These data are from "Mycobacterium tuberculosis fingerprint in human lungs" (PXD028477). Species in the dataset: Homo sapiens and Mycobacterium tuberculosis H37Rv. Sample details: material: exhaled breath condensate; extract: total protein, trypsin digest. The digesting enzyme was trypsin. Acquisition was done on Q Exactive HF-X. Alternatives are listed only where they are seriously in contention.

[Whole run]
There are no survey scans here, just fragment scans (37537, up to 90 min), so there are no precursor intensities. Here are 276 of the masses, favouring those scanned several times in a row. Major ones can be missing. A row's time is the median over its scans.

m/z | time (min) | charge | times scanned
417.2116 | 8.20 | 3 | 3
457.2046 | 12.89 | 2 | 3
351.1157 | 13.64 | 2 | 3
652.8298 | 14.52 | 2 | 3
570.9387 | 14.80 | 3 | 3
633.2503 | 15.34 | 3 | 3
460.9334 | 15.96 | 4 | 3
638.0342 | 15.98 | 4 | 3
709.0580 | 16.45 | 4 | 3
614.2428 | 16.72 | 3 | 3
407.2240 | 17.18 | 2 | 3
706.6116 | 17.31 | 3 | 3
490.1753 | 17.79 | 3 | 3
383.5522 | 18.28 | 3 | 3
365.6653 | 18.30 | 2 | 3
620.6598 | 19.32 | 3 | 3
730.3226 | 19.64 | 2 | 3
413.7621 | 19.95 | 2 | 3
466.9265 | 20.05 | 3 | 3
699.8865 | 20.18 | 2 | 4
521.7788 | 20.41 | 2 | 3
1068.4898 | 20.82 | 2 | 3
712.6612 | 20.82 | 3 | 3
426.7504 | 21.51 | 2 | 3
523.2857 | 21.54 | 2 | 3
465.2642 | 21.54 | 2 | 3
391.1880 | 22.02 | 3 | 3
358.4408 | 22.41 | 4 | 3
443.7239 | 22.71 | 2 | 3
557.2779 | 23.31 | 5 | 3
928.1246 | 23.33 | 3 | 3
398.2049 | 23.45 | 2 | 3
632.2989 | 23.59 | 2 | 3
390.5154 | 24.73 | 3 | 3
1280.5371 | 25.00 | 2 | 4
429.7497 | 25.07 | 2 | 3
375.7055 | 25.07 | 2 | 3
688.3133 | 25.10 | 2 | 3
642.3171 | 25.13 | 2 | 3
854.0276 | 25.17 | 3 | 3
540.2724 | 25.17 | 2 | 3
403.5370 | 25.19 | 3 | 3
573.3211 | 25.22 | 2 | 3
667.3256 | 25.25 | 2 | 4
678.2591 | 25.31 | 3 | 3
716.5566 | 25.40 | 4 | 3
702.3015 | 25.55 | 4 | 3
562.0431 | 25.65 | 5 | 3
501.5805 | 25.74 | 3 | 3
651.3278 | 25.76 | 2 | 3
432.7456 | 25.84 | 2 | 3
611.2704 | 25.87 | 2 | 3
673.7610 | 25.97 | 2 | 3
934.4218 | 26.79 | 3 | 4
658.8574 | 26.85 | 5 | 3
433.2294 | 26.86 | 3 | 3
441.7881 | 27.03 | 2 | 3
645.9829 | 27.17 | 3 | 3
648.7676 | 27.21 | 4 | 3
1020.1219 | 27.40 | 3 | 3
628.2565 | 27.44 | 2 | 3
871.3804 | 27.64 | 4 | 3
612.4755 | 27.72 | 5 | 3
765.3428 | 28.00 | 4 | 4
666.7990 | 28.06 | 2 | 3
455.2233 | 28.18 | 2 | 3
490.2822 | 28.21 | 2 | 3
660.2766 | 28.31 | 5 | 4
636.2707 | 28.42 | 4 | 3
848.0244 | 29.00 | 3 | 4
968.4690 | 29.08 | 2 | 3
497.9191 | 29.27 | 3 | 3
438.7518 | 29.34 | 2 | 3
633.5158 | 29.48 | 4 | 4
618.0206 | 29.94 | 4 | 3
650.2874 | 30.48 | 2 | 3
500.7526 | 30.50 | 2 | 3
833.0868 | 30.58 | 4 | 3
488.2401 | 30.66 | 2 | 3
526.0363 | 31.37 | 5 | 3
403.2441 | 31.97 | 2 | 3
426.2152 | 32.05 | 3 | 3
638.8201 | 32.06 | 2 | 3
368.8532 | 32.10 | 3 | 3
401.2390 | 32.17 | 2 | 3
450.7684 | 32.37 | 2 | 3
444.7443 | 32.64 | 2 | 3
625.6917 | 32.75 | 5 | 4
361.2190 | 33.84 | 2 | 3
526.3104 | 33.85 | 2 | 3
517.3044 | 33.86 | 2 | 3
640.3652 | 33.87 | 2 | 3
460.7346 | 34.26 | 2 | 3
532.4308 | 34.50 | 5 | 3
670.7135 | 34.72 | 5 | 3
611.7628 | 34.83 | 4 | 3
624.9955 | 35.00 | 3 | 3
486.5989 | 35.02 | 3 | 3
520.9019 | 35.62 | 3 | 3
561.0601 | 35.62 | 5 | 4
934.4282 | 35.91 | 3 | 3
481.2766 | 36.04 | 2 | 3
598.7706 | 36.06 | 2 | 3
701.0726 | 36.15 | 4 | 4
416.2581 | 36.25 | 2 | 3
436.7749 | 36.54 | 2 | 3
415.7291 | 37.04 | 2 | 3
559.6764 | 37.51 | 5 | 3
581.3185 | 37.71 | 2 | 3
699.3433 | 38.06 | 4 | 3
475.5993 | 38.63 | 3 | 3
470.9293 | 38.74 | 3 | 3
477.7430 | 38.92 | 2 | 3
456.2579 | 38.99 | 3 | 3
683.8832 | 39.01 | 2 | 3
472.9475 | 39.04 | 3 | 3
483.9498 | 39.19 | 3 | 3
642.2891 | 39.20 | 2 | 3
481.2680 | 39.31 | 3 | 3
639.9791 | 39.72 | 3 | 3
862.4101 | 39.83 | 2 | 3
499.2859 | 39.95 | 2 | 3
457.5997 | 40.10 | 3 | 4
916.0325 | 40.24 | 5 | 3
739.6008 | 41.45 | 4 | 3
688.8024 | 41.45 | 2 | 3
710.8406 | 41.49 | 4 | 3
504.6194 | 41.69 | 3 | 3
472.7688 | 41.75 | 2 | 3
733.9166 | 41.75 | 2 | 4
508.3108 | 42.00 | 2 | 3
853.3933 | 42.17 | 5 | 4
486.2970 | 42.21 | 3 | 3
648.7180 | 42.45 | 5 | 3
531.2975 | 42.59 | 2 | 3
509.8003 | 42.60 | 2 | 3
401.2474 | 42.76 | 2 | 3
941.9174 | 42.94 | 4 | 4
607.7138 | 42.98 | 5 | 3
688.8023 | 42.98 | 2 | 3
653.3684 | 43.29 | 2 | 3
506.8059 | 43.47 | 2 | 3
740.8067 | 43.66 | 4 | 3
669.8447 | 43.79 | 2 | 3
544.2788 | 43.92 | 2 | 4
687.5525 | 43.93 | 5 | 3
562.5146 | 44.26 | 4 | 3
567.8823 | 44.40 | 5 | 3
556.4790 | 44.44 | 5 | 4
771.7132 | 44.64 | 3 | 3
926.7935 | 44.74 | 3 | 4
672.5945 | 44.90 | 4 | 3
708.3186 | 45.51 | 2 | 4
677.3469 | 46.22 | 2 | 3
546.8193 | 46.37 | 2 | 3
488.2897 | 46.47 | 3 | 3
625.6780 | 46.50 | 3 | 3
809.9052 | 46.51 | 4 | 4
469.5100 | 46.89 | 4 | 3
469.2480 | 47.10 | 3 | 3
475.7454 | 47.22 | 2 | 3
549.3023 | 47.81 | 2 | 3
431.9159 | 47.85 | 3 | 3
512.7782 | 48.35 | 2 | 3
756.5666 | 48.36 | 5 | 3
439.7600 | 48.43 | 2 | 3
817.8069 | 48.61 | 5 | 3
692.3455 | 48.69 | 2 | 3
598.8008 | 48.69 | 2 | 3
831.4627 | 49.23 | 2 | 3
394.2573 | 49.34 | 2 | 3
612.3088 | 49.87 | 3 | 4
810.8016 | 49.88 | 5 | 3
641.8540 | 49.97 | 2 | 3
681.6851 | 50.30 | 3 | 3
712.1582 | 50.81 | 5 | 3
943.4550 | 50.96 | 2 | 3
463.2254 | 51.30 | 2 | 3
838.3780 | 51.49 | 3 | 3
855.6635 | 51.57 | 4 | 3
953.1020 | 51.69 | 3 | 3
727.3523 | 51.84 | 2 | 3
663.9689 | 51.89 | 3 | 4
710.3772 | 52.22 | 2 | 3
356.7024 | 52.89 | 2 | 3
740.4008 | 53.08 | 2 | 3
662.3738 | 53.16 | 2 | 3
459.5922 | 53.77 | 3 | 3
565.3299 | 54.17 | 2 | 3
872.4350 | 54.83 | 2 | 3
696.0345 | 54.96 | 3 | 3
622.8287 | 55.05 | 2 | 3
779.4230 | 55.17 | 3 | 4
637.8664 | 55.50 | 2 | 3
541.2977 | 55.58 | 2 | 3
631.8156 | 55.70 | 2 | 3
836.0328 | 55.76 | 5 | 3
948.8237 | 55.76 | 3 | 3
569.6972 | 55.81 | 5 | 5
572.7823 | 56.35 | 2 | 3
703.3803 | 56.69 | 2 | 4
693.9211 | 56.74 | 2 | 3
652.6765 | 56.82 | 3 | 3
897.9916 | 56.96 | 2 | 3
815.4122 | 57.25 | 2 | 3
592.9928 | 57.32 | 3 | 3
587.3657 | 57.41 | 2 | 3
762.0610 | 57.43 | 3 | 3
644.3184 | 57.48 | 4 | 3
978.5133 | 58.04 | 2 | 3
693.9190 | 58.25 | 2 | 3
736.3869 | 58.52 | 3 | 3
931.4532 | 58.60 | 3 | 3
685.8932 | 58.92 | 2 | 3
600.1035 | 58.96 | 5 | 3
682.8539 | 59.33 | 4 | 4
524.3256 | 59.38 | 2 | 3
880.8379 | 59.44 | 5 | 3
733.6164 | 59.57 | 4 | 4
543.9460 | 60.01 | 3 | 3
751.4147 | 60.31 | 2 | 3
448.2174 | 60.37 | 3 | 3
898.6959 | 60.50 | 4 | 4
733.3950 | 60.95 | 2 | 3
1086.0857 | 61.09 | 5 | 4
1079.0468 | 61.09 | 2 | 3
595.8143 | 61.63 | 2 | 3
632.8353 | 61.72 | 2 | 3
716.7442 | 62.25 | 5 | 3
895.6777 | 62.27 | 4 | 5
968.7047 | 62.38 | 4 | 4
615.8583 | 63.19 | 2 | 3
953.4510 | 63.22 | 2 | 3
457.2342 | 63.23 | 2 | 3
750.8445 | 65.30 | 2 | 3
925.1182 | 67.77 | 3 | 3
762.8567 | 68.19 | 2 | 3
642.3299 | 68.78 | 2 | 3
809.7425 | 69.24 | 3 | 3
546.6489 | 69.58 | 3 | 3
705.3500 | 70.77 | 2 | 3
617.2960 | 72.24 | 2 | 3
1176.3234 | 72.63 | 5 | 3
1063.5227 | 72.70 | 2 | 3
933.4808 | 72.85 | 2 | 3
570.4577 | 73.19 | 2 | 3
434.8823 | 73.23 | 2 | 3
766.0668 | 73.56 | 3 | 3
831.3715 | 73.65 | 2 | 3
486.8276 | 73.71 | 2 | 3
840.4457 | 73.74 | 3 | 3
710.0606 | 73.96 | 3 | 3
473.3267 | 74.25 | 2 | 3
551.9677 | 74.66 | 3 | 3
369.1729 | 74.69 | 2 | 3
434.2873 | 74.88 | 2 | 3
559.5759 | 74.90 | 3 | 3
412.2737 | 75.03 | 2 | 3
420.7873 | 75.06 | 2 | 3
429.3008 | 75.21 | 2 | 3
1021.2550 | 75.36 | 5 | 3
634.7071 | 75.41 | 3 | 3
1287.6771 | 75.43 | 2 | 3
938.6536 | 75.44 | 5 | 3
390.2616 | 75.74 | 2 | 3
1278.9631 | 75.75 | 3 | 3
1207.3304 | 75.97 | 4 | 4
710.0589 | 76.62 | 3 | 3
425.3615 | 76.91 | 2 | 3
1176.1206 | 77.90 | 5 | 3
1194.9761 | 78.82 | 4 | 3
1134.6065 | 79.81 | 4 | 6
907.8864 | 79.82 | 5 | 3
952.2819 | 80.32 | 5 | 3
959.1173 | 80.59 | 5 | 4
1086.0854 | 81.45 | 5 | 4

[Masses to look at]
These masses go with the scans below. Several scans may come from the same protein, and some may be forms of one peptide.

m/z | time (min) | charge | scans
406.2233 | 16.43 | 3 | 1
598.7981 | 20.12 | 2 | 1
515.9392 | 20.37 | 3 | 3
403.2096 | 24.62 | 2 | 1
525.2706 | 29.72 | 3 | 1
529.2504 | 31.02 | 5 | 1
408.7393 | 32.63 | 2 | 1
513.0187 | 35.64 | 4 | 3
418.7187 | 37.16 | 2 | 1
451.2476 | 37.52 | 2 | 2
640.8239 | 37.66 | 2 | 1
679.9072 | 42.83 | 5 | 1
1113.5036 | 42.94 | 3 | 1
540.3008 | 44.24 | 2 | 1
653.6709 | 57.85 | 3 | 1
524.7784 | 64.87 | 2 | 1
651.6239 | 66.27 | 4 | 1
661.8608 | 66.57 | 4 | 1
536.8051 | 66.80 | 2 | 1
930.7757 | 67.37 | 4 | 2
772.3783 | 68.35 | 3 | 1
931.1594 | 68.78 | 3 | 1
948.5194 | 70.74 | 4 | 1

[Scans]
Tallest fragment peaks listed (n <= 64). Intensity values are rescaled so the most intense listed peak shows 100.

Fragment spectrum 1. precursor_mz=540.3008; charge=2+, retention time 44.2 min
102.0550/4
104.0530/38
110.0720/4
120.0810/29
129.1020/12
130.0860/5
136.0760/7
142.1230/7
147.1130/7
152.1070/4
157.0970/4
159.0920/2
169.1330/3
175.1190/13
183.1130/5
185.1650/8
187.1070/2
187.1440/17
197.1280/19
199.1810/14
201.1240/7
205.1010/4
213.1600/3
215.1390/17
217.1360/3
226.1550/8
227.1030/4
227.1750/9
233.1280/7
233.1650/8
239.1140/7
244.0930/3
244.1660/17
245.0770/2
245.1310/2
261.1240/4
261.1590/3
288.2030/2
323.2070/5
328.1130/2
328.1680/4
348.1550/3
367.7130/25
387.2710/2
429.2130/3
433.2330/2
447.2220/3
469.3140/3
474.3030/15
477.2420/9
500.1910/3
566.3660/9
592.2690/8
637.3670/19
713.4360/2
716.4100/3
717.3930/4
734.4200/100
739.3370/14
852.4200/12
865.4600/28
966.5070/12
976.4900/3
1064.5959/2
Match: LTMPYSVIR
Chance of being right: 0.99
Peaks accounted for:
104.0530  M immonium
136.0760  Y immonium
175.1190  y1
185.1650  int VI-CO
187.1070  int SV
187.1440  a2
197.1280  b2-H2O
213.1600  int VI
215.1390  b2
233.1280  int PY-CO
261.1240  int PY
288.2030  y2
328.1680  b3-H2O
348.1550  int PYS
367.7130  y6^2
387.2710  y3
433.2330  y7^2
447.2220  int PYSV
474.3030  y4
637.3670  y5
716.4100  y6-H2O
717.3930  y6-NH3
734.4200  y6
865.4600  y7
966.5070  y8

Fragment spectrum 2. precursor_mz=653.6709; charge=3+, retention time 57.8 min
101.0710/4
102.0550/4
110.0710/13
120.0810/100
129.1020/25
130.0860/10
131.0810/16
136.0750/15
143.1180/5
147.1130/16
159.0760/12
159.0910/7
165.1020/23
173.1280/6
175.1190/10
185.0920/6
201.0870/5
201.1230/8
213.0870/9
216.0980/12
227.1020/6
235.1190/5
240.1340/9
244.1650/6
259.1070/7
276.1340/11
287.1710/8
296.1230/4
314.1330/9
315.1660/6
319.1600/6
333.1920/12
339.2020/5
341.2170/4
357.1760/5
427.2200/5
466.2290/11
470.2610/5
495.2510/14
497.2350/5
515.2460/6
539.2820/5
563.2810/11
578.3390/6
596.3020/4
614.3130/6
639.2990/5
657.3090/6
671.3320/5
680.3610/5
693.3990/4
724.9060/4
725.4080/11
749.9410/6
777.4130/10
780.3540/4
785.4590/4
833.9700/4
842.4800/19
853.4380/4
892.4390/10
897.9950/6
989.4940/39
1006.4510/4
Match: SAGVAEVGVTVPDTITEWK
Chance of being right: 0.99
Peaks accounted for:
102.0550  E immonium
129.1020  y1-H2O
130.0860  y1-NH3
131.0810  a2
147.1130  y1
159.0760  b2
159.0910  W immonium
216.0980  b3
287.1710  a4
296.1230  int PDT-H2O
314.1330  int PDT
315.1660  b4
333.1920  y2
357.1760  int GVAE
427.2200  int PDTI
495.2510  y8^2
497.2350  b6-H2O
515.2460  b6
563.2810  y4
596.3020  b7-H2O
614.3130  b7
657.3090  int PDTITE
671.3320  b8
777.4130  y6
853.4380  b10-H2O
892.4390  y7
989.4940  y8

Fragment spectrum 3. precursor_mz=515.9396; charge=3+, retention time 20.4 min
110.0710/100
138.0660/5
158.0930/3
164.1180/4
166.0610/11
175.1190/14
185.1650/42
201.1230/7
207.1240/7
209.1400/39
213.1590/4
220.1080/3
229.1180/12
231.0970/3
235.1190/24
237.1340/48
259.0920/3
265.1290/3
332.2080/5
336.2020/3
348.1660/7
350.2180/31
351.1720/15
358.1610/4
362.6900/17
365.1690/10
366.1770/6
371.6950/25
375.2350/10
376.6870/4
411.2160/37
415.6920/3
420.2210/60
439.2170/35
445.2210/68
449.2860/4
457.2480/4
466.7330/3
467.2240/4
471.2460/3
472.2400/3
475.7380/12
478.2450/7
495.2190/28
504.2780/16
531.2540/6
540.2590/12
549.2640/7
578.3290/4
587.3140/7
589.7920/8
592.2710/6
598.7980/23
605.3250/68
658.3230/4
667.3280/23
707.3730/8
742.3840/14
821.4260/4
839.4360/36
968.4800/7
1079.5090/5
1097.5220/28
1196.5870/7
Match: LVHVEEPHTETVR
Chance of being right: 0.99
Peaks accounted for:
110.0710  H immonium
158.0930  y1-NH3
175.1190  y1
185.1650  a2
201.1230  int TV
207.1240  int PH-CO
209.1400  int VH-CO
213.1590  b2
229.1180  int VE
231.0970  int TE
235.1190  int PH
237.1340  int VH
259.0920  int EE
332.2080  b3-H2O
336.2020  int VHV
348.1660  int HVE-H2O
350.2180  b3
358.1610  int VEE
362.6900  y6-H2O^2
366.1770  int HVE
371.6950  y6^2
375.2350  y3
411.2160  y7-H2O^2
420.2210  y7^2
445.2210  y11^3
449.2860  b4
471.2460  b8^2
475.7380  y8-H2O^2
478.2450  y12^3
495.2190  int HVEE
504.2780  y4
540.2590  y9-H2O^2
549.2640  y9^2
578.3290  b5
587.3140  y5-H2O
589.7920  y10-H2O^2
598.7980  y10^2
605.3250  y5
658.3230  y11-H2O^2
667.3280  y11^2
707.3730  b6
742.3840  y6
821.4260  y7-H2O
839.4360  y7
968.4800  y8
1079.5090  y9-H2O
1097.5220  y9
1196.5870  y10

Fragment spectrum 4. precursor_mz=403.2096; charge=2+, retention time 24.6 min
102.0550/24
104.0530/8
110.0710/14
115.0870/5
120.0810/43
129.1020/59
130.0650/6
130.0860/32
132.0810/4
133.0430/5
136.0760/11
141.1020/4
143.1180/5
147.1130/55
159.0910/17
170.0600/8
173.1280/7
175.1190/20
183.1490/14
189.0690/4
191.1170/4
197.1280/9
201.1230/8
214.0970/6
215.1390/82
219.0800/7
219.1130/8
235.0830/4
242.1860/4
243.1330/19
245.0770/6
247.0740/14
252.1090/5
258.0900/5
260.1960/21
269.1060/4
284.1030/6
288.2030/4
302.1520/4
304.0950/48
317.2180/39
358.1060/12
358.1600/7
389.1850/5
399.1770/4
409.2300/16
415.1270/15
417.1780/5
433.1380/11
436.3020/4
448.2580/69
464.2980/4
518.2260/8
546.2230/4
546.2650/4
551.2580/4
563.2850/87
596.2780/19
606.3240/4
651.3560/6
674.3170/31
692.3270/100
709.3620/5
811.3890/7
Match: LEDMGLK
Chance of being right: 0.99
Peaks accounted for:
102.0550  E immonium
104.0530  M immonium
129.1020  y1-H2O
130.0860  y1-NH3
147.1130  y1
189.0690  int MG
215.1390  a2
219.0800  int DM-CO
242.1860  y2-H2O
243.1330  b2
245.0770  int ED
247.0740  int DM
260.1960  y2
302.1520  int MGL
304.0950  int DMG
317.2180  y3
358.1600  b3
417.1780  int DMGL
433.1380  int EDMG
448.2580  y4
518.2260  a5
546.2230  b5
563.2850  y5
674.3170  y6-H2O
692.3270  y6

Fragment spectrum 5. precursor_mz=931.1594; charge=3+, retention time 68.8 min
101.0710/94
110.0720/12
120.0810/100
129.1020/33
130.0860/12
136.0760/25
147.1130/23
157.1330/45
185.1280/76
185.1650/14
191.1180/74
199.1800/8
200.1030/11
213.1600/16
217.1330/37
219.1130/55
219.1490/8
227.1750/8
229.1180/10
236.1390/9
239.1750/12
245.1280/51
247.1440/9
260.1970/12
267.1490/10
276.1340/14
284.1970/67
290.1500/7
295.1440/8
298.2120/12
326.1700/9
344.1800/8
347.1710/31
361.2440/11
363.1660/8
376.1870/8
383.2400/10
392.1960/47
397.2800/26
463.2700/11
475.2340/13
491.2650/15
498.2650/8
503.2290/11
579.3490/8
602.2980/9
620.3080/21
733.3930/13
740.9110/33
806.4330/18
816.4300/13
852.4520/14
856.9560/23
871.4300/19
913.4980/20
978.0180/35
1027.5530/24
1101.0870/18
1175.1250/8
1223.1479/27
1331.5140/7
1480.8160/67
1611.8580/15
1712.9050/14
Match: AFQPFFVELTMPYSVIRGEAFTLK
Chance of being right: 0.99
Peaks accounted for:
101.0710  Q immonium
120.0810  F immonium
129.1020  y1-H2O
130.0860  y1-NH3
136.0760  Y immonium
147.1130  y1
185.1650  int VI-CO
191.1180  a2
213.1600  int VI
217.1330  int PF-CO
219.1130  b2
219.1490  int FV-CO
229.1180  int VE
245.1280  int PF
247.1440  int FV
260.1970  y2
267.1490  int FF-CO
276.1340  int FQ
295.1440  int FF
326.1700  int ELT-H2O
344.1800  int ELT
347.1710  b3
361.2440  y3
376.1870  int FVE
392.1960  int PFF
491.2650  int PFFV
579.3490  y5
620.3080  int PFFVE
733.3930  int PFFVEL
740.9110  y13^2
806.4330  y14^2
856.9560  y15^2
913.4980  y16^2
978.0180  y17^2
1027.5530  y18^2
1101.0870  y19^2
1223.1479  y21^2
1480.8160  y13
1611.8580  y14
1712.9050  y15

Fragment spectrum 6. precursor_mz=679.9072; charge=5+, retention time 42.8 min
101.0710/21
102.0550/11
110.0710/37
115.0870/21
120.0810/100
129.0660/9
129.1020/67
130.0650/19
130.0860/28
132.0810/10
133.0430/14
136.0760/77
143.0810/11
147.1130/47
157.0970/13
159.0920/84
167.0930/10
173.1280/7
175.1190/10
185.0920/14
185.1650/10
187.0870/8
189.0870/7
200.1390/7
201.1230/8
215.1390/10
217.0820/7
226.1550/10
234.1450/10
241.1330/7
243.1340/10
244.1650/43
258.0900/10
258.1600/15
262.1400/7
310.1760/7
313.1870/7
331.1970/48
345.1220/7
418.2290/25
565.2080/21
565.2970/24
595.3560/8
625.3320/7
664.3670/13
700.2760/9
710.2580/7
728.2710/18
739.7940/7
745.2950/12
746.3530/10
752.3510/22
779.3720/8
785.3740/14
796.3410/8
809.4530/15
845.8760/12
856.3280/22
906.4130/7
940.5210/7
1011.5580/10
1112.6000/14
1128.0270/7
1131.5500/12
Match: SPC[+57.0215]YGYQWVSEEHEEAH[+57.0215]HTAYLVFSPSK
Chance of being right: 0.25
Next best: SPC[+57.0215]YGYQWVSEEH[+57.0215]EEAHHTAYLVFSPSK - 0.20; SPC[+57.0215]YGYQWVSEEHEE[+57.0215]AHHTAYLVFSPSK - 0.05; SPC[+57.0215]YGYQWVSEEHE[+57.0215]EAHHTAYLVFSPSK - 0.05; none of these - 0.45
Too few site-determining ions to place the modification firmly.
Peaks accounted for (best match):
101.0710  Q immonium
102.0550  E immonium
110.0710  H immonium
120.0810  F immonium
129.1020  y1-H2O
130.0860  y1-NH3
133.0430  C(cam) immonium
136.0760  Y immonium
147.1130  y1
157.0970  a2
159.0920  W immonium
185.0920  b2
189.0870  int SE-CO
217.0820  int SE
234.1450  y2
258.0900  int PC[+57.0215]
313.1870  y3-H2O
331.1970  y3
345.1220  b3
418.2290  y4
565.2080  b5
565.2970  y5
625.3320  y11^2
664.3670  y6
700.2760  a6
710.2580  b6-H2O
728.2710  b6
752.3510  y19^3
785.3740  y20^3
856.3280  b7
940.5210  y8
1011.5580  y9
1112.6000  y10
1128.0270  y19^2

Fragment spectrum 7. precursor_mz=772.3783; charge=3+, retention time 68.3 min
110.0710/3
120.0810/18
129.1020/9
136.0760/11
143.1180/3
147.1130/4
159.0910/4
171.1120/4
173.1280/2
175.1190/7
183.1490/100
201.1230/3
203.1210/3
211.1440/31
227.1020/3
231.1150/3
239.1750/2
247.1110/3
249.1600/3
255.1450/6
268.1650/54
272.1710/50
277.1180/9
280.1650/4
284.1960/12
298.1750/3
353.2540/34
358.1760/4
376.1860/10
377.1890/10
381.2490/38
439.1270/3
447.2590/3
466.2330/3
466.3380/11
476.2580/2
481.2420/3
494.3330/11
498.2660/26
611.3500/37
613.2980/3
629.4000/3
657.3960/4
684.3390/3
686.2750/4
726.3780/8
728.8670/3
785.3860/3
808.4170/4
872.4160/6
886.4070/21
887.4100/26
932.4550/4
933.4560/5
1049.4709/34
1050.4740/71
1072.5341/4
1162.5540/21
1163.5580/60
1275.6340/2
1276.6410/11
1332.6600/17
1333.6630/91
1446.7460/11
Match: NDNDNIFLSPLSISTAFAM[+15.9949]TK
Chance of being right: 0.90
Peaks accounted for:
120.0810  F immonium
129.1020  y1-H2O
147.1130  y1
377.1890  y3-H2O
466.2330  y4
613.2980  y5
684.3390  y6
686.2750  b6
785.3860  y7
808.4170  y8-CH4SO
872.4160  y8
1072.5341  y10

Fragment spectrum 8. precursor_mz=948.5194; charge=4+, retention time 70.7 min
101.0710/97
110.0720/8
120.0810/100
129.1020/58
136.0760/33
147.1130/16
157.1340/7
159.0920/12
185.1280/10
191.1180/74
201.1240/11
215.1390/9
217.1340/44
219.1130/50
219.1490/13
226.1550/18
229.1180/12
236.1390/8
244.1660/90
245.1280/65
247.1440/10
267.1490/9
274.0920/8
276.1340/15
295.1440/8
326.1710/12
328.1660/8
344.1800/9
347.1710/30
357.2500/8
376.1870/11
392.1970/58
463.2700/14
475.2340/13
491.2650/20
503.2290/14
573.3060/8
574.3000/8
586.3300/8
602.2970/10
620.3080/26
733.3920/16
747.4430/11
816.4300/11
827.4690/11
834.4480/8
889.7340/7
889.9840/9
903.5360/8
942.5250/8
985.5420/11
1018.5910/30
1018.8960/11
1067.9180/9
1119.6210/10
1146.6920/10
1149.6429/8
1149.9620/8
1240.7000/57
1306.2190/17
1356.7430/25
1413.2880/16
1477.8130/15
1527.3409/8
Relative to scan 5, the neutral mass is about 999.59 Da heavier. The peaks in common include scan 5's b2, b3 and y1. Shifted by that mass, divided by the ion's charge: that scan's y13^2 to 1240.7000 (y22^2 here), y14^2 to 1306.2190 (y23^2 here), y15^2 to 1356.7430 (y24^2 here), y16^2 to 1413.2880 (y25^2 here), y17^2 to 1477.8130 (y26^2 here).
Match: AFQPFFVELTMPYSVIRGEAFTLKATVLNYLPK
Chance of being right: 0.90
Peaks accounted for:
101.0710  Q immonium
120.0810  F immonium
129.1020  y1-H2O
136.0760  Y immonium
147.1130  y1
191.1180  a2
201.1240  int TV
215.1390  int LT
217.1340  int PF-CO
219.1130  b2
219.1490  int FV-CO
226.1550  y2-H2O
229.1180  int VE
244.1660  y2
245.1280  int PF
247.1440  int FV
267.1490  int FF-CO
276.1340  int FQ
295.1440  int FF
326.1710  int ELT-H2O
344.1800  int ELT
347.1710  b3
357.2500  y3
376.1870  int FVE
392.1970  int PFF
491.2650  int PFFV
620.3080  int PFFVE
733.3920  int PFFVEL
747.4430  y6
827.4690  y22^3
942.5250  y25^3
985.5420  y26^3
1018.5910  y9
1146.6920  y10
1240.7000  y22^2
1306.2190  y23^2
1356.7430  y24^2
1413.2880  y25^2
1477.8130  y26^2
1527.3409  y27^2

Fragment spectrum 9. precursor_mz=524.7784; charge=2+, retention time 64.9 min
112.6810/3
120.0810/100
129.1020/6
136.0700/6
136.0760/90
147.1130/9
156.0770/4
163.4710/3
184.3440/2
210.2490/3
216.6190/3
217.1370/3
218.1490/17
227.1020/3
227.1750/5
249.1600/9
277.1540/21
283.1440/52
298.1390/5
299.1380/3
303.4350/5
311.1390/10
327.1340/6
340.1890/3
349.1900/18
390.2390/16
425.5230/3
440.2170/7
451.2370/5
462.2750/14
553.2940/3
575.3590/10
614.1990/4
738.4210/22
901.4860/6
Match: FYYLIMAK
Chance of being right: 0.99
Peaks accounted for:
120.0810  F immonium
129.1020  y1-H2O
136.0760  Y immonium
147.1130  y1
218.1490  y2
227.1750  int LI
249.1600  int YL-CO
277.1540  int YL
283.1440  a2
299.1380  int YY-CO
311.1390  b2
327.1340  int YY
349.1900  y3
390.2390  int YLI
440.2170  int YYL
462.2750  y4
575.3590  y5
738.4210  y6
901.4860  y7

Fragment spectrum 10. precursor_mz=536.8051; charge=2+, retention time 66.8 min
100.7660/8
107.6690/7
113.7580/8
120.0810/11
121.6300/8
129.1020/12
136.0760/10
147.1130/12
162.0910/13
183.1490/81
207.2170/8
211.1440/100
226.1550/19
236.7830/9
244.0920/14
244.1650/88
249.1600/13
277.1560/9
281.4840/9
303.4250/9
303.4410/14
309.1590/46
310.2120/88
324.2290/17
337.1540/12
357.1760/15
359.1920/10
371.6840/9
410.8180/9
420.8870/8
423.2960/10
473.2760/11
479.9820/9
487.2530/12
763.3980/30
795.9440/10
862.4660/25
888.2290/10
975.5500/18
Match: PLVYIQDPK
Chance of being right: 0.99
Peaks accounted for:
129.1020  y1-H2O
136.0760  Y immonium
147.1130  y1
183.1490  a2
211.1440  b2
226.1550  y2-H2O
244.0920  int QD
244.1650  y2
249.1600  int YI-CO
277.1560  int YI
310.2120  b3
357.1760  int IQD
359.1920  y3
473.2760  b4
487.2530  y4
763.3980  y6
862.4660  y7
975.5500  y8

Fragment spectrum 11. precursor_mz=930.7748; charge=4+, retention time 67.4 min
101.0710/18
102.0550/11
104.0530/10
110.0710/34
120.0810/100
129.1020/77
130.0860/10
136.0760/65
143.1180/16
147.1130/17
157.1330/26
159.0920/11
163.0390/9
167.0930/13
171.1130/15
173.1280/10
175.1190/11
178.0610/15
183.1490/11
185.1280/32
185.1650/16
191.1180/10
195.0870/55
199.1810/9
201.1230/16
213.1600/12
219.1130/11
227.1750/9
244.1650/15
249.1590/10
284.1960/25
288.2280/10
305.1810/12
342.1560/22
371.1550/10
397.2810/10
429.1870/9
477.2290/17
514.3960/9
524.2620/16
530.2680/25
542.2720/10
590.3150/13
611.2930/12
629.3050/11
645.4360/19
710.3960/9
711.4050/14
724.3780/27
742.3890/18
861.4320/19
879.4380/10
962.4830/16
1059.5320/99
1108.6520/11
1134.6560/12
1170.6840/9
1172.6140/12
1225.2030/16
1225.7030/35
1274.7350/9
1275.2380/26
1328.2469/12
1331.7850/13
Match: GHFSISIPVKSDIAPVARLLIYAVLPTGDVIGDSAK
Chance of being right: 0.90
Peaks accounted for:
110.0710  H immonium
120.0810  F immonium
129.1020  y1-H2O
130.0860  y1-NH3
136.0760  Y immonium
143.1180  int VA-CO
147.1130  y1
157.1330  int IA-CO
167.0930  a2
171.1130  int VA
185.1280  int IA
185.1650  int VL-CO
195.0870  b2
199.1810  int LL-CO
201.1230  y2-NH3
213.1600  int VL
227.1750  int LL
284.1960  int AVL
305.1810  y3
342.1560  b3
371.1550  int PTGD
429.1870  b4
477.2290  y5
524.2620  b5-H2O
530.2680  y11^2
542.2720  b5
590.3150  y6
611.2930  b6-H2O
629.3050  b6
724.3780  b7-H2O
742.3890  b7
861.4320  y9
962.4830  y10
1059.5320  y11
1134.6560  y22^2
1172.6140  y12
1225.2030  b23^2
1225.7030  b23^2 isotope
1274.7350  b24^2
1275.2380  b24^2 isotope

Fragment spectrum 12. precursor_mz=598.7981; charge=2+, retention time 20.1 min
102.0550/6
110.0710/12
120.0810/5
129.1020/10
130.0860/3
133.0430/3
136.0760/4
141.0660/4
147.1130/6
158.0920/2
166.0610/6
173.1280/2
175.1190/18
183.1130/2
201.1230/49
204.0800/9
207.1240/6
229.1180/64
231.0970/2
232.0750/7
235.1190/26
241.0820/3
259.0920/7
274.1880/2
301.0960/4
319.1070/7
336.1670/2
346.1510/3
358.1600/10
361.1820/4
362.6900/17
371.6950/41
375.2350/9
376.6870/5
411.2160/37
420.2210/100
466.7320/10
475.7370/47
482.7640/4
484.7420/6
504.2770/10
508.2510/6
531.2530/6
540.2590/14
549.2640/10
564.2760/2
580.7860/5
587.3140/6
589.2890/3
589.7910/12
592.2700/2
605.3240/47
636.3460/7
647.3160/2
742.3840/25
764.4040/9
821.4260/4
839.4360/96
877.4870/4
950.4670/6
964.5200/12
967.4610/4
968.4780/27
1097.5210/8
Against scan 3, the neutral mass is about 349.22 Da lighter. The peaks in common include scan 3's y5, y6, y6^2, y7, y7^2, y8, y9 and y9^2. Moved by the same mass: scan 3's b5 to 229.1180 (b2 here), b6 to 358.1600 (b3 here).
Match: VEEPHTETVR
Chance of being right: 0.99
Peaks accounted for:
102.0550  E immonium
110.0710  H immonium
158.0920  y1-NH3
175.1190  y1
201.1230  a2
207.1240  int PH-CO
229.1180  b2
231.0970  int TE
235.1190  int PH
241.0820  int EE-H2O
259.0920  int EE
274.1880  y2
336.1670  int PHT
358.1600  b3
362.6900  y6-H2O^2
371.6950  y6^2
375.2350  y3
411.2160  y7-H2O^2
420.2210  y7^2
475.7370  y8-H2O^2
484.7420  y8^2
504.2770  y4
540.2590  y9-H2O^2
549.2640  y9^2
564.2760  a5
587.3140  y5-H2O
589.7910  precursor-H2O^2
592.2700  b5
605.3240  y5
742.3840  y6
821.4260  y7-H2O
839.4360  y7
950.4670  y8-H2O
968.4780  y8
1097.5210  y9

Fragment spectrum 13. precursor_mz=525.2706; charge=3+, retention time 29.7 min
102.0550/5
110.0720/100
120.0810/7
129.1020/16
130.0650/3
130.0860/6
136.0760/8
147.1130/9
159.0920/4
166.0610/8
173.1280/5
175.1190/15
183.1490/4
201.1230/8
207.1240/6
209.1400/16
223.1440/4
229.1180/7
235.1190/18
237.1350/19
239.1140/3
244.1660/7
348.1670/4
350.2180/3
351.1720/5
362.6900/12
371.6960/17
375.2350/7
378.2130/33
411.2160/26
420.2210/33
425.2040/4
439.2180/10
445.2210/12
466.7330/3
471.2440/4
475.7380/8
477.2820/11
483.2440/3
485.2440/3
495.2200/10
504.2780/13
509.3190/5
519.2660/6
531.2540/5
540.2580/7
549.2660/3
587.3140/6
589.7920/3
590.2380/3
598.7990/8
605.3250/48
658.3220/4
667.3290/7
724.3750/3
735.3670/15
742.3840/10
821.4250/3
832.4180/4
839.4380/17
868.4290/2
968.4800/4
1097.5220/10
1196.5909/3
Relative to scan 3, the neutral mass is about 27.99 Da heavier. Shared peaks include scan 3's y7^2, y8, y9, y9^2, y10, y10^2, y11^2 and y11^3. Moved by the same mass, divided by the ion's charge: that scan's b3 to 378.2130, b4 to 477.2820, b6 to 735.3670, b8^2 to 485.2440.
Match: [+27.9949]-LVHVEEPHTETVR
Chance of being right: 0.90
Peaks accounted for:
102.0550  E immonium
110.0720  H immonium
173.1280  int TV-CO
175.1190  y1
201.1230  int TV
207.1240  int PH-CO
209.1400  int VH-CO
223.1440  b2-H2O
229.1180  int VE
235.1190  int PH
237.1350  int VH
239.1140  int HT
350.2180  a3
362.6900  y6-H2O^2
371.6960  y6^2
375.2350  y3
378.2130  b3
411.2160  y7-H2O^2
420.2210  y7^2
445.2210  y11^3
475.7380  y8-H2O^2
477.2820  b4
485.2440  b8^2
495.2200  int HVEE
504.2780  y4
519.2660  precursor-H2O^3
540.2580  y9-H2O^2
549.2660  y9^2
587.3140  y5-H2O
589.7920  y10-H2O^2
598.7990  y10^2
605.3250  y5
658.3220  y11-H2O^2
667.3290  y11^2
724.3750  y6-H2O
735.3670  b6
742.3840  y6
821.4250  y7-H2O
832.4180  b7
839.4380  y7
968.4800  y8
1097.5220  y9
1196.5909  y10

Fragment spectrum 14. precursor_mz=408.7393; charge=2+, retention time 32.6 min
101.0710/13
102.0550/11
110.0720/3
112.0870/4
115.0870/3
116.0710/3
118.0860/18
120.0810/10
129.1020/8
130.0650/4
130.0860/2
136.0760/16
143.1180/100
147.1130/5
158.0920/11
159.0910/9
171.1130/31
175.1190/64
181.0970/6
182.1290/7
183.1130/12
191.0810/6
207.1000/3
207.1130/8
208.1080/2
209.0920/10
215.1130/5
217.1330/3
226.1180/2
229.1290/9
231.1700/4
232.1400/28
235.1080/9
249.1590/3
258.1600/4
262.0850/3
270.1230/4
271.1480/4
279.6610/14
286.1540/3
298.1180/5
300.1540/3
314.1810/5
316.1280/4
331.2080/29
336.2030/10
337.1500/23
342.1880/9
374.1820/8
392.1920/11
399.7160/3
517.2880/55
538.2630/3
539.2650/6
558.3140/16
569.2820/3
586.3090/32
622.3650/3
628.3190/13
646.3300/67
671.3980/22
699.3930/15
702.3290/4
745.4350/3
Match: ANRPFLV
Chance of being right: 0.45
Next best: none of these - 0.55
Peaks accounted for:
112.0870  R-NH3 immonium
118.0860  y1
120.0810  F immonium
158.0920  a2
231.1700  y2
342.1880  b3
558.3140  a5
569.2820  b5-NH3
586.3090  b5
671.3980  a6
699.3930  b6
745.4350  y6

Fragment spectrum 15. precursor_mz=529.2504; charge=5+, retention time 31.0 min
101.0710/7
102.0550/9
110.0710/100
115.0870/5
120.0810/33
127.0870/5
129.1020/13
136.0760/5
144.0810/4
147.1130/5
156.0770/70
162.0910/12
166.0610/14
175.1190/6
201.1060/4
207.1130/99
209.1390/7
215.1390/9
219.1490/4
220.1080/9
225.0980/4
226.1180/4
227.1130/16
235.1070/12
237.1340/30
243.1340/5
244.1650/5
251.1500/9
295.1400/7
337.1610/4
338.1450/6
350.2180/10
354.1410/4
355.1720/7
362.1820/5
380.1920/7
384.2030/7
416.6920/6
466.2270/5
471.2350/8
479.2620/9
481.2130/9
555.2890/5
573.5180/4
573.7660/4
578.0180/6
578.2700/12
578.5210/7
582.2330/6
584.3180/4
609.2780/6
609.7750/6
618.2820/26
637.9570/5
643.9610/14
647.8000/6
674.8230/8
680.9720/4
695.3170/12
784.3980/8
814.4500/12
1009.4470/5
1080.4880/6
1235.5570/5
Match: SFVHLEPMSHELPC[+57.0215]GHTQTVQAH
Chance of being right: 0.99
Peaks accounted for:
101.0710  Q immonium
102.0550  E immonium
110.0710  H immonium
120.0810  F immonium
156.0770  y1
207.1130  a2
209.1390  int VH-CO
215.1390  int LE-CO
225.0980  int SH
227.1130  y2
235.1070  b2
237.1340  int VH
243.1340  int LE
251.1500  int HL
337.1610  y3-H2O
338.1450  y3-NH3
350.2180  int VHL
354.1410  int SHE
355.1720  y3
362.1820  int HLE-H2O
380.1920  int HLE
384.2030  int FVH
471.2350  b4
479.2620  int VHLE
555.2890  y5
582.2330  int PMSHE
584.3180  b5
609.2780  y11-H2O^2
609.7750  y11-NH3^2
618.2820  y11^2
643.9610  y17^3
647.8000  b11^2
674.8230  y12^2
695.3170  int PMSHEL
784.3980  y7
1235.5570  y11

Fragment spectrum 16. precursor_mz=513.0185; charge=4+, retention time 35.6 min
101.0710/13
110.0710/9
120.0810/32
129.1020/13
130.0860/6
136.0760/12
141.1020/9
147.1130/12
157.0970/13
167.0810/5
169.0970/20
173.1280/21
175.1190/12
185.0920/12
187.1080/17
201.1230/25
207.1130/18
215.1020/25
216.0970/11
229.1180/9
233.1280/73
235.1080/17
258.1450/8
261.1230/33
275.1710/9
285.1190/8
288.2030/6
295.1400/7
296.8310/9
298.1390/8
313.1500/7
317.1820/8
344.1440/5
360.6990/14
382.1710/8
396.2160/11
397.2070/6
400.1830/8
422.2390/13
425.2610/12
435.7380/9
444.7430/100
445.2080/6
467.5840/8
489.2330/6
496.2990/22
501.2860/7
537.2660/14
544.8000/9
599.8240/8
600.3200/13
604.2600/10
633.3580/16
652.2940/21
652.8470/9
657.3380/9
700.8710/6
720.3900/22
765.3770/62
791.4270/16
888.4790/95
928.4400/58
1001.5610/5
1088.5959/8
Match: VDLSFSPSQSLPASHAHLR
Chance of being right: 0.99
Peaks accounted for:
101.0710  Q immonium
110.0710  H immonium
120.0810  F immonium
141.1020  int PA-CO
157.0970  int SP-CO
167.0810  int SP-H2O
169.0970  int PA
173.1280  int LS-CO
175.1190  y1
185.0920  int SP
187.1080  a2
201.1230  int LS
207.1130  int SF-CO
215.1020  b2
216.0970  int SQ
229.1180  int DL
235.1080  int SF
288.2030  y2
295.1400  int PSQ-H2O
296.8310  y8^3
313.1500  int PSQ
317.1820  y5^2
360.6990  y6^2
396.2160  y7^2
397.2070  b4-H2O
400.1830  int SPSQ
425.2610  y3
435.7380  y8-H2O^2
444.7430  y8^2
467.5840  y13^3
496.2990  y4
501.2860  y9^2
544.8000  y10^2
599.8240  y11-H2O^2
600.3200  y11-NH3^2
633.3580  y5
700.8710  y13^2
720.3900  y6
791.4270  y7
888.4790  y8
1001.5610  y9
1088.5959  y10

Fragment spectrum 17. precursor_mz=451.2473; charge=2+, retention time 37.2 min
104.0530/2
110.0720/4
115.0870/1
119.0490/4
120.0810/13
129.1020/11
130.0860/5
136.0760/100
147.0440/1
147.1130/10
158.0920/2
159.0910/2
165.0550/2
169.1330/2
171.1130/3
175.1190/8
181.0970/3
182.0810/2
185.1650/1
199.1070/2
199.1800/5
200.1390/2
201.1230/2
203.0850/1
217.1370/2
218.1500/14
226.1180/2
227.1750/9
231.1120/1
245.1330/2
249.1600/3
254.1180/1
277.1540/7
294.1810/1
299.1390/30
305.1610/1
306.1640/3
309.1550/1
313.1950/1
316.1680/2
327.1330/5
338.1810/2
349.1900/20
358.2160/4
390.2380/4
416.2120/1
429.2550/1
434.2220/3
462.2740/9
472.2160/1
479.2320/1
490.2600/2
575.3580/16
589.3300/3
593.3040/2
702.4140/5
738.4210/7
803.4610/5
Compared with scan 9, the neutral mass is about 147.06 Da lighter. Shared peaks include that scan's y1, y2, y3, y4, y5 and y6.
Match: YYLIMAK
Chance of being right: 0.99
Peaks accounted for:
104.0530  M immonium
129.1020  y1-H2O
130.0860  y1-NH3
136.0760  Y immonium
147.1130  y1
199.1800  int LI-CO
200.1390  y2-H2O
201.1230  y2-NH3
203.0850  int MA
217.1370  int IM-CO
218.1500  y2
227.1750  int LI
245.1330  int IM
249.1600  int YL-CO
277.1540  int YL
299.1390  a2
316.1680  int IMA
327.1330  b2
349.1900  y3
358.2160  int LIM
390.2380  int YLI
429.2550  int LIMA
462.2740  y4
575.3580  y5
738.4210  y6

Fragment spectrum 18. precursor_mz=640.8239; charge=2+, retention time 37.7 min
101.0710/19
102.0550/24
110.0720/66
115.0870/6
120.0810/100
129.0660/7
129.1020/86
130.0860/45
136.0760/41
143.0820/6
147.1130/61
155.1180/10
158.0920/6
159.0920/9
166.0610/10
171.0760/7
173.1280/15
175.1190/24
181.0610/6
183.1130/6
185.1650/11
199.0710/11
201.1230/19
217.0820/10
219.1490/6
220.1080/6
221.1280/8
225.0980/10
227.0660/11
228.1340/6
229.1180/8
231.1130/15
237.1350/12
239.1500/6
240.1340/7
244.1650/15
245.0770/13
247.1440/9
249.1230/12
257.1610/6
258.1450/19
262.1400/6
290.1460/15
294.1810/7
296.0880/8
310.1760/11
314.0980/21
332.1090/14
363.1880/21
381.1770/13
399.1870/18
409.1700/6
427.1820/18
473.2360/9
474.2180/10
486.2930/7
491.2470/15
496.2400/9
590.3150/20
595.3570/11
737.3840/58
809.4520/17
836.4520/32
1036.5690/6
Match: EDSLVFVQTDK
Chance of being right: 0.99
Peaks accounted for:
101.0710  Q immonium
102.0550  a1
120.0810  F immonium
129.1020  y1-H2O
130.0860  y1-NH3
147.1130  y1
173.1280  int SL-CO
183.1130  int SL-H2O
201.1230  int SL
217.0820  a2
219.1490  int VF-CO
227.0660  b2-H2O
228.1340  int VQ
245.0770  b2
247.1440  int VF
262.1400  y2
314.0980  b3-H2O
332.1090  b3
363.1880  y3
427.1820  b4-H2O
473.2360  y4-H2O
474.2180  y4-NH3
491.2470  y4
590.3150  y5
737.3840  y6
836.4520  y7
1036.5690  y9

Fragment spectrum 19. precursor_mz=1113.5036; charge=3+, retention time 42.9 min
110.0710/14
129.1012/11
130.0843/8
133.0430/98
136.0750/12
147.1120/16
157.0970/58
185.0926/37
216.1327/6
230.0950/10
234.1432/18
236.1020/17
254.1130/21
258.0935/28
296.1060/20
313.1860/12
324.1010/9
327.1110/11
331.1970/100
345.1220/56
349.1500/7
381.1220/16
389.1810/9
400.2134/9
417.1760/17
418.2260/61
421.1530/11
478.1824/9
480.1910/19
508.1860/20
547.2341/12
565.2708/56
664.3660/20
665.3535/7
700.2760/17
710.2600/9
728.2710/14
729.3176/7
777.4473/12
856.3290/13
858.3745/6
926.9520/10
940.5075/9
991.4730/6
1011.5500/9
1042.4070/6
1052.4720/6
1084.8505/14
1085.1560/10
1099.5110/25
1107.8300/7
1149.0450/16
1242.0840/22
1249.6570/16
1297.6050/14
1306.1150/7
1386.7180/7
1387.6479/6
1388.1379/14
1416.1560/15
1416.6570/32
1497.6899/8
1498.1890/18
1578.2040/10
Match: SPC[+57.0215]YGYQWVSEEHEEAHHTAYLVFSPSK
Chance of being right: 0.99
Peaks accounted for:
110.0710  H immonium
129.1012  y1-H2O
130.0843  y1-NH3
133.0430  C(cam) immonium
136.0750  Y immonium
147.1120  y1
157.0970  a2
185.0926  b2
216.1327  y2-H2O
234.1432  y2
296.1060  int C[+57.0215]Y-CO
313.1860  y3-H2O
324.1010  int C[+57.0215]Y
327.1110  b3-H2O
331.1970  y3
345.1220  b3
349.1500  int GYQ
381.1220  int C[+57.0215]YG
418.2260  y4
421.1530  int PC[+57.0215]Y
480.1910  a4
508.1860  b4
664.3660  y6
700.2760  a6
710.2600  b6-H2O
728.2710  b6
777.4473  y7
856.3290  b7
926.9520  y16^2
940.5075  y8
991.4730  y17^2
1011.5500  y9
1042.4070  b8
1099.5110  y19^2
1107.8300  precursor-NH3^3
1149.0450  y20^2
1242.0840  y21^2
1249.6570  y11
1297.6050  y22-NH3^2
1306.1150  y22^2
1386.7180  y12
1387.6479  y23^2
1388.1379  y23^2 isotope
1416.1560  y24^2
1416.6570  y24^2 isotope
1497.6899  y25^2
1498.1890  y25^2 isotope

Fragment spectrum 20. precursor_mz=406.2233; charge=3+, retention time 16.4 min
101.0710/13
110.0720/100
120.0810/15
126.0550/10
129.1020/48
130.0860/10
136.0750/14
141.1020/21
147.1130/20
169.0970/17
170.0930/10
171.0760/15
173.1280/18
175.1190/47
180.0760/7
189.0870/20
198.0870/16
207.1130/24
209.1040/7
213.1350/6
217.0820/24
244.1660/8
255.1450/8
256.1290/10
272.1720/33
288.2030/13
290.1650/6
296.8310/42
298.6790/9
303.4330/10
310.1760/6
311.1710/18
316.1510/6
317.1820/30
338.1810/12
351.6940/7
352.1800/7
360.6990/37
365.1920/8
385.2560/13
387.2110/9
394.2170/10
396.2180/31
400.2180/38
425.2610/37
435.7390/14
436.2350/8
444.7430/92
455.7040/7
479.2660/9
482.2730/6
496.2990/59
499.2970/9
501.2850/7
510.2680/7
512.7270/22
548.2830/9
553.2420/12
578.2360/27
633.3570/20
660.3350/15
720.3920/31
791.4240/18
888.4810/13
Relative to scan 16, the neutral mass is about 832.40 Da lighter. Shared peaks include that scan's y6, y6^2, y7, y7^2, y8, y8^2, y8^3 and y9^2.
Match: QSLPASHAHLR
Chance of being right: 0.99
Peaks accounted for:
101.0710  a1
110.0720  H immonium
141.1020  int PA-CO
169.0970  int PA
175.1190  y1
198.0870  b2-H2O
209.1040  int HA
213.1350  y3^2
256.1290  int PAS
288.2030  y2
296.8310  y8^3
311.1710  b3-H2O
317.1820  y5^2
351.6940  y6-H2O^2
352.1800  b7-H2O^2
360.6990  y6^2
387.2110  y7-H2O^2
396.2180  y7^2
400.2180  precursor-H2O^3
425.2610  y3
435.7390  y8-H2O^2
436.2350  y8-NH3^2
444.7430  y8^2
479.2660  b5-H2O
496.2990  y4
501.2850  y9^2
633.3570  y5
720.3920  y6
791.4240  y7
888.4810  y8

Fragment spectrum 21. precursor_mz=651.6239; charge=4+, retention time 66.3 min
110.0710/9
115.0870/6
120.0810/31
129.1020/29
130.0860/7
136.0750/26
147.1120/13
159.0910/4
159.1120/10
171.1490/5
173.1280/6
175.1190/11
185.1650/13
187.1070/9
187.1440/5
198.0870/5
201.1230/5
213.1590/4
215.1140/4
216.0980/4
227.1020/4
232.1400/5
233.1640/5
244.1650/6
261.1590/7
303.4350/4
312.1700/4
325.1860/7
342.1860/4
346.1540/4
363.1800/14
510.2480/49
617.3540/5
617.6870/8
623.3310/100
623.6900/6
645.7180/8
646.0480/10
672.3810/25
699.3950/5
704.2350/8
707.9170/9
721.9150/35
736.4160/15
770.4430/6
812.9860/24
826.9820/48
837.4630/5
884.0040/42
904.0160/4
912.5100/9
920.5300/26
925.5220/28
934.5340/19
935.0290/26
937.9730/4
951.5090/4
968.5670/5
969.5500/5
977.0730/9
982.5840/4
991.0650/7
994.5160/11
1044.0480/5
Match: ANRPFLVFIREVPLNTIIFMGR
Chance of being right: 0.99
Peaks accounted for:
120.0810  F immonium
175.1190  y1
185.1650  int LV-CO
198.0870  int NT-H2O
213.1590  int LV
215.1140  y2-NH3
216.0980  int NT
232.1400  y2
233.1640  int FL-CO
261.1590  int FL
312.1700  y5^2
325.1860  int PLN
342.1860  b3
346.1540  y3-NH3
363.1800  y3
510.2480  y4
623.3310  y5
672.3810  b11^2
699.3950  b6
721.9150  b12^2
736.4160  y6
770.4430  b13^2
826.9820  b14^2
837.4630  y7
884.0040  b15^2
925.5220  b16-H2O^2
934.5340  b16^2
935.0290  b16^2 isotope
951.5090  y8
991.0650  b17^2

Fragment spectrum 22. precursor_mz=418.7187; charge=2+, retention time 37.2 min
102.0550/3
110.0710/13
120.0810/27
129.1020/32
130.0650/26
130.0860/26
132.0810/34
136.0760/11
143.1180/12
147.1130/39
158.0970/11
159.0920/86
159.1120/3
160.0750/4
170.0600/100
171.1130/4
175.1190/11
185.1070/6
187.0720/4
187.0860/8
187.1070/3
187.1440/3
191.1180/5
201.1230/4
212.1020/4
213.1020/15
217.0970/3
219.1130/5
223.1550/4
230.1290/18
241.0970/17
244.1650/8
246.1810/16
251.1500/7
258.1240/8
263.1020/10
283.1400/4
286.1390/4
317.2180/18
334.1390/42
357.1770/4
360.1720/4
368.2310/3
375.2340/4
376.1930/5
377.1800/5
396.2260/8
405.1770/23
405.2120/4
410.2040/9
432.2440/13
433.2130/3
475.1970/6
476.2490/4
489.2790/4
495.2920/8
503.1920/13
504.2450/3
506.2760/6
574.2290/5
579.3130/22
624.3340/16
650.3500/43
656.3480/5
Match: WAFDAVK
Chance of being right: 0.99
Peaks accounted for:
120.0810  F immonium
129.1020  y1-H2O
130.0860  y1-NH3
147.1130  y1
159.0920  W immonium
230.1290  a2
246.1810  y2
258.1240  b2
286.1390  int DAV
317.2180  y3
334.1390  int AFD
405.1770  int AFDA
410.2040  precursor-NH3^2
432.2440  y4
579.3130  y5
650.3500  y6

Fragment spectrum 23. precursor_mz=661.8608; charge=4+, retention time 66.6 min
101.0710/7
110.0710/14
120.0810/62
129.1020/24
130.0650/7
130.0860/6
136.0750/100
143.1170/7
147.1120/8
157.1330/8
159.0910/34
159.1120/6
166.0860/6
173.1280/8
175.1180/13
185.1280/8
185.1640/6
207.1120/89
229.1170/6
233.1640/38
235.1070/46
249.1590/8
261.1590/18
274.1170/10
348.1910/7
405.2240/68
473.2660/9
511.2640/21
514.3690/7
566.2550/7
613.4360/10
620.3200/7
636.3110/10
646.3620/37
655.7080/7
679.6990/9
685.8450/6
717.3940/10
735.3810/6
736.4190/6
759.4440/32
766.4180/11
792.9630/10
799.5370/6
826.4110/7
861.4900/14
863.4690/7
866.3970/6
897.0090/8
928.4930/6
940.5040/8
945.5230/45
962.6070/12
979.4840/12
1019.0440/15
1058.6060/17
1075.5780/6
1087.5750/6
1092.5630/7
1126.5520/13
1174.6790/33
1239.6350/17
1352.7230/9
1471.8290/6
Match: AYIFIDEAHITQALIWLSQRQK
Chance of being right: 0.99
Peaks accounted for:
101.0710  Q immonium
110.0710  H immonium
120.0810  F immonium
129.1020  y1-H2O
130.0860  y1-NH3
136.0750  Y immonium
147.1120  y1
157.1330  int AL-CO
159.0910  W immonium
185.1280  int AL
207.1120  a2
229.1170  int ID
233.1640  int IF-CO
235.1070  b2
261.1590  int IF
348.1910  b3
473.2660  y7^2
646.3620  y5
679.6990  y17^3
717.3940  y18^3
736.4190  y12^2
759.4440  y6
766.4180  y19^3
792.9630  y13^2
861.4900  y14^2
897.0090  y15^2
928.4930  y7-NH3
945.5230  y7
1019.0440  y17^2
1058.6060  y8
1075.5780  y18^2
1471.8290  y12

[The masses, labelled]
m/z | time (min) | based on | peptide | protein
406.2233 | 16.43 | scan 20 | QSLPASHAHLR | A2M
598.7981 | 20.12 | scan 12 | VEEPHTETVR | A2M
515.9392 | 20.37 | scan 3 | LVHVEEPHTETVR | A2M
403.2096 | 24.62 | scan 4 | LEDMGLK | A2M
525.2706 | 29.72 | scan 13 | [+27.9949]-LVHVEEPHTETVR | A2M
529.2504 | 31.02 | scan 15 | SFVHLEPMSHELPC[+57.0215]GHTQTVQAH | A2M
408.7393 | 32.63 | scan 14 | ANRPFLV (only a guess) | SERPINC1, if the peptide is right
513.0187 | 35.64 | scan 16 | VDLSFSPSQSLPASHAHLR | A2M
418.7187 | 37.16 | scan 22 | WAFDAVK | AMBP
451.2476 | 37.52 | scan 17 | YYLIMAK | A2M
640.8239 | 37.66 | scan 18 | EDSLVFVQTDK | A2M
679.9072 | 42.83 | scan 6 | SPC[+57.0215]YGYQWVSEEHEEAH[+57.0215]HTAYLVFSPSK (only a guess) | A2M, if the peptide is right
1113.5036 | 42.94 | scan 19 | SPC[+57.0215]YGYQWVSEEHEEAHHTAYLVFSPSK | A2M
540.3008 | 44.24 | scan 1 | LTMPYSVIR | A2M (or a close relative)
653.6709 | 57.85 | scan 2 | SAGVAEVGVTVPDTITEWK | A2M
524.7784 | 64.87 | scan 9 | FYYLIMAK | A2M
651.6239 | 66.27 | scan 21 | ANRPFLVFIREVPLNTIIFMGR | SERPINC1
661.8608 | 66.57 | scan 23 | AYIFIDEAHITQALIWLSQRQK | A2M
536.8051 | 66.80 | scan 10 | PLVYIQDPK | A2M
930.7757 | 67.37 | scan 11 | GHFSISIPVKSDIAPVARLLIYAVLPTGDVIGDSAK | A2M
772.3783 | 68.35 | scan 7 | NDNDNIFLSPLSISTAFAM[+15.9949]TK | SERPINC1
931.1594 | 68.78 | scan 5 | AFQPFFVELTMPYSVIRGEAFTLK | A2M
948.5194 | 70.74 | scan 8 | AFQPFFVELTMPYSVIRGEAFTLKATVLNYLPK | A2M

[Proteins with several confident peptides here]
- Scans 1, 2, 3, 4, 5, 8, 9, 10, 11, 12, 13, 15, 16, 17, 18, 19, 20 and 23: 17 peptides of Alpha-2-macroglobulin (A2M, P01023). These scans cover residues 125-135, 163-171, 429-479, 495-502, 522-557, 568-586, 670-676, 720-732, 748-766, 788-820 and 1054-1075 of its 1474 residues. 1 of the peptides could also come from a close relative. Scan 6 may belong here too.
- Scans 7 and 21: 2 peptides of Antithrombin-III (SERPINC1, P01008). These scans cover residues 103-123 and 436-457 of its 464 residues. Scan 14 may belong here too.